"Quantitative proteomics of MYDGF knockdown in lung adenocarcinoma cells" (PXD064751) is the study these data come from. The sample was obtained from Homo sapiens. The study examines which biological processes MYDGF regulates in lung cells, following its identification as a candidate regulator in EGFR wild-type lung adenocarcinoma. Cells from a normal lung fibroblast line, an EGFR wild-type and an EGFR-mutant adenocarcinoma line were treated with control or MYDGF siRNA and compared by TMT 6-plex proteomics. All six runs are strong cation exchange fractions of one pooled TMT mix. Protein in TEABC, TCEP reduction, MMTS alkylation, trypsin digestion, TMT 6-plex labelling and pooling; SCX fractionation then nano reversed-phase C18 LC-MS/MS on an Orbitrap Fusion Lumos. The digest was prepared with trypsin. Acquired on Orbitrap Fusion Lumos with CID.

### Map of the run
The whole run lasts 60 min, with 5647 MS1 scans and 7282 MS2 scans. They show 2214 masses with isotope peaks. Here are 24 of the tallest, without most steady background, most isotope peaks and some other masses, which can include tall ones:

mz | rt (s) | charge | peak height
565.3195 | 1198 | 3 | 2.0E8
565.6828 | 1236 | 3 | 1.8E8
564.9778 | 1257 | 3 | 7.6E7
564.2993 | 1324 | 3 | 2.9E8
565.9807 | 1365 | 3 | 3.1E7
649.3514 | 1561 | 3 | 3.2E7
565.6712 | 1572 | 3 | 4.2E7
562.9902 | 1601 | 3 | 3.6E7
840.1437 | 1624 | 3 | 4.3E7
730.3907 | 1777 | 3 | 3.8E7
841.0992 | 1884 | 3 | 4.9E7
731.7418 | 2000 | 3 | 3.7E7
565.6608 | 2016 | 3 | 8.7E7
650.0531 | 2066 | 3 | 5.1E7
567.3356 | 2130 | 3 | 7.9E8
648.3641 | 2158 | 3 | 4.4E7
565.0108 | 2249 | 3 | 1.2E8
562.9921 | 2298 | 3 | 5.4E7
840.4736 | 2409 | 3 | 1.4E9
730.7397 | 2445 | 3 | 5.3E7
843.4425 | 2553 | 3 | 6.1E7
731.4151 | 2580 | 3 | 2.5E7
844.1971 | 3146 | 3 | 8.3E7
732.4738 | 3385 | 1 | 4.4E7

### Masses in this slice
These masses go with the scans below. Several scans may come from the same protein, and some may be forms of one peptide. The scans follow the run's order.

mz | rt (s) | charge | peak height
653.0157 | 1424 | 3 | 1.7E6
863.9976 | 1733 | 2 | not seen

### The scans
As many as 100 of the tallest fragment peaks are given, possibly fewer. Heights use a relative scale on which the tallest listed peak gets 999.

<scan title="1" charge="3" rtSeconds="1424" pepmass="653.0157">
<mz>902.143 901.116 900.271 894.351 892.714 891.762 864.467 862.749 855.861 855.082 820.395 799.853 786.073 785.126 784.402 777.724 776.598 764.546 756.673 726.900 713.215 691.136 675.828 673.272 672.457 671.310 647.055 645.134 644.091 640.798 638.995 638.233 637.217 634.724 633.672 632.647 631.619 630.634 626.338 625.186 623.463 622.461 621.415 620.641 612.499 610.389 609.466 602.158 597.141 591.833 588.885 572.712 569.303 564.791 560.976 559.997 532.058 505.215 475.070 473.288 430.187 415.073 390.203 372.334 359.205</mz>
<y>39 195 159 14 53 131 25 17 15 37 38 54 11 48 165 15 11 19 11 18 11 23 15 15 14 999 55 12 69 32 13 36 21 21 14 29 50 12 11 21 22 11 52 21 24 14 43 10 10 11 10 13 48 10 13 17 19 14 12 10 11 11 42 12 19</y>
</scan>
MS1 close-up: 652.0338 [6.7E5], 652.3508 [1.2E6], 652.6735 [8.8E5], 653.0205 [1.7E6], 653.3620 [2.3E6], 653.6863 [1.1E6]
Peak labels:
| m/z | ion |
|---|---|
| 390.203 | y3 |
| 505.215 | y4 |
| 569.303 | y7++ |
| 359.205 | b1 |
| 820.395 | b5 |
| 726.900 | b8++ |
| 784.402 | b9++ |
ID: [+229.1629]-EAFNEFQK[+229.1629]DQSR [90%]

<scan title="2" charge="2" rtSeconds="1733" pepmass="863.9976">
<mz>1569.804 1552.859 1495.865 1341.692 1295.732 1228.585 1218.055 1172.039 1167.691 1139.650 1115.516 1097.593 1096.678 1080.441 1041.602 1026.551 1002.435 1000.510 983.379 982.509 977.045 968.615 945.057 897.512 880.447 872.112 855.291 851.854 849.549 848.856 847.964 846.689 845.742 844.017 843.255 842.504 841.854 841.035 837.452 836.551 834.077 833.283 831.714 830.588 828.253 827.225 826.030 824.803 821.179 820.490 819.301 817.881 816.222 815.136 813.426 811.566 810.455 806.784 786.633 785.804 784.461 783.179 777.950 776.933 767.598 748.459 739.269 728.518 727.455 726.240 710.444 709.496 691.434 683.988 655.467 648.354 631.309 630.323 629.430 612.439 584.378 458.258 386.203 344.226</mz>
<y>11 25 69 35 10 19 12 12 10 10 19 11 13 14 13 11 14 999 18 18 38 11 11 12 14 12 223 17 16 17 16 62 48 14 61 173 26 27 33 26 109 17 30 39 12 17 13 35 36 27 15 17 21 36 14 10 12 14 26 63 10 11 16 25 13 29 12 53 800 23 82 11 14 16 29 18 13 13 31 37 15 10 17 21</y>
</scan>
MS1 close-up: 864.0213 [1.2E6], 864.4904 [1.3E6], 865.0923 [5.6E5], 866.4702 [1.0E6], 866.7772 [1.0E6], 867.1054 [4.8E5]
Peak labels:
| m/z | ion |
|---|---|
| 631.309 | y6 |
| 1000.510 | y10 |
| 1115.516 | y11 |
| 1228.585 | y12 |
| 1341.692 | y13 |
| 612.439 | b3 |
| 727.455 | b4 |
| 784.461 | b5 |
| 968.615 | b7 |
| 1096.678 | b8 |
| 1167.691 | b9 |
| 584.378 | b9++ |
| 1295.732 | b10 |
| 648.354 | b10++ |
| 1495.865 | b12 |
| 1552.859 | b13 |
| 776.933 | b13++ |
| 982.509 | y10-H2O |
| 710.444 | b4-NH3 |
ID: [+229.1629]-RLLDGLAQAQAEGR [99%]

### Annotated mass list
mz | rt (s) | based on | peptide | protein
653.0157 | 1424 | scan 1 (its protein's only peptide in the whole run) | [+229.1629]-EAFNEFQK[+229.1629]DQSR | PHKB (rests on one peptide)
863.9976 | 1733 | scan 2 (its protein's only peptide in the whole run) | [+229.1629]-RLLDGLAQAQAEGR | PLCB3 (rests on one peptide)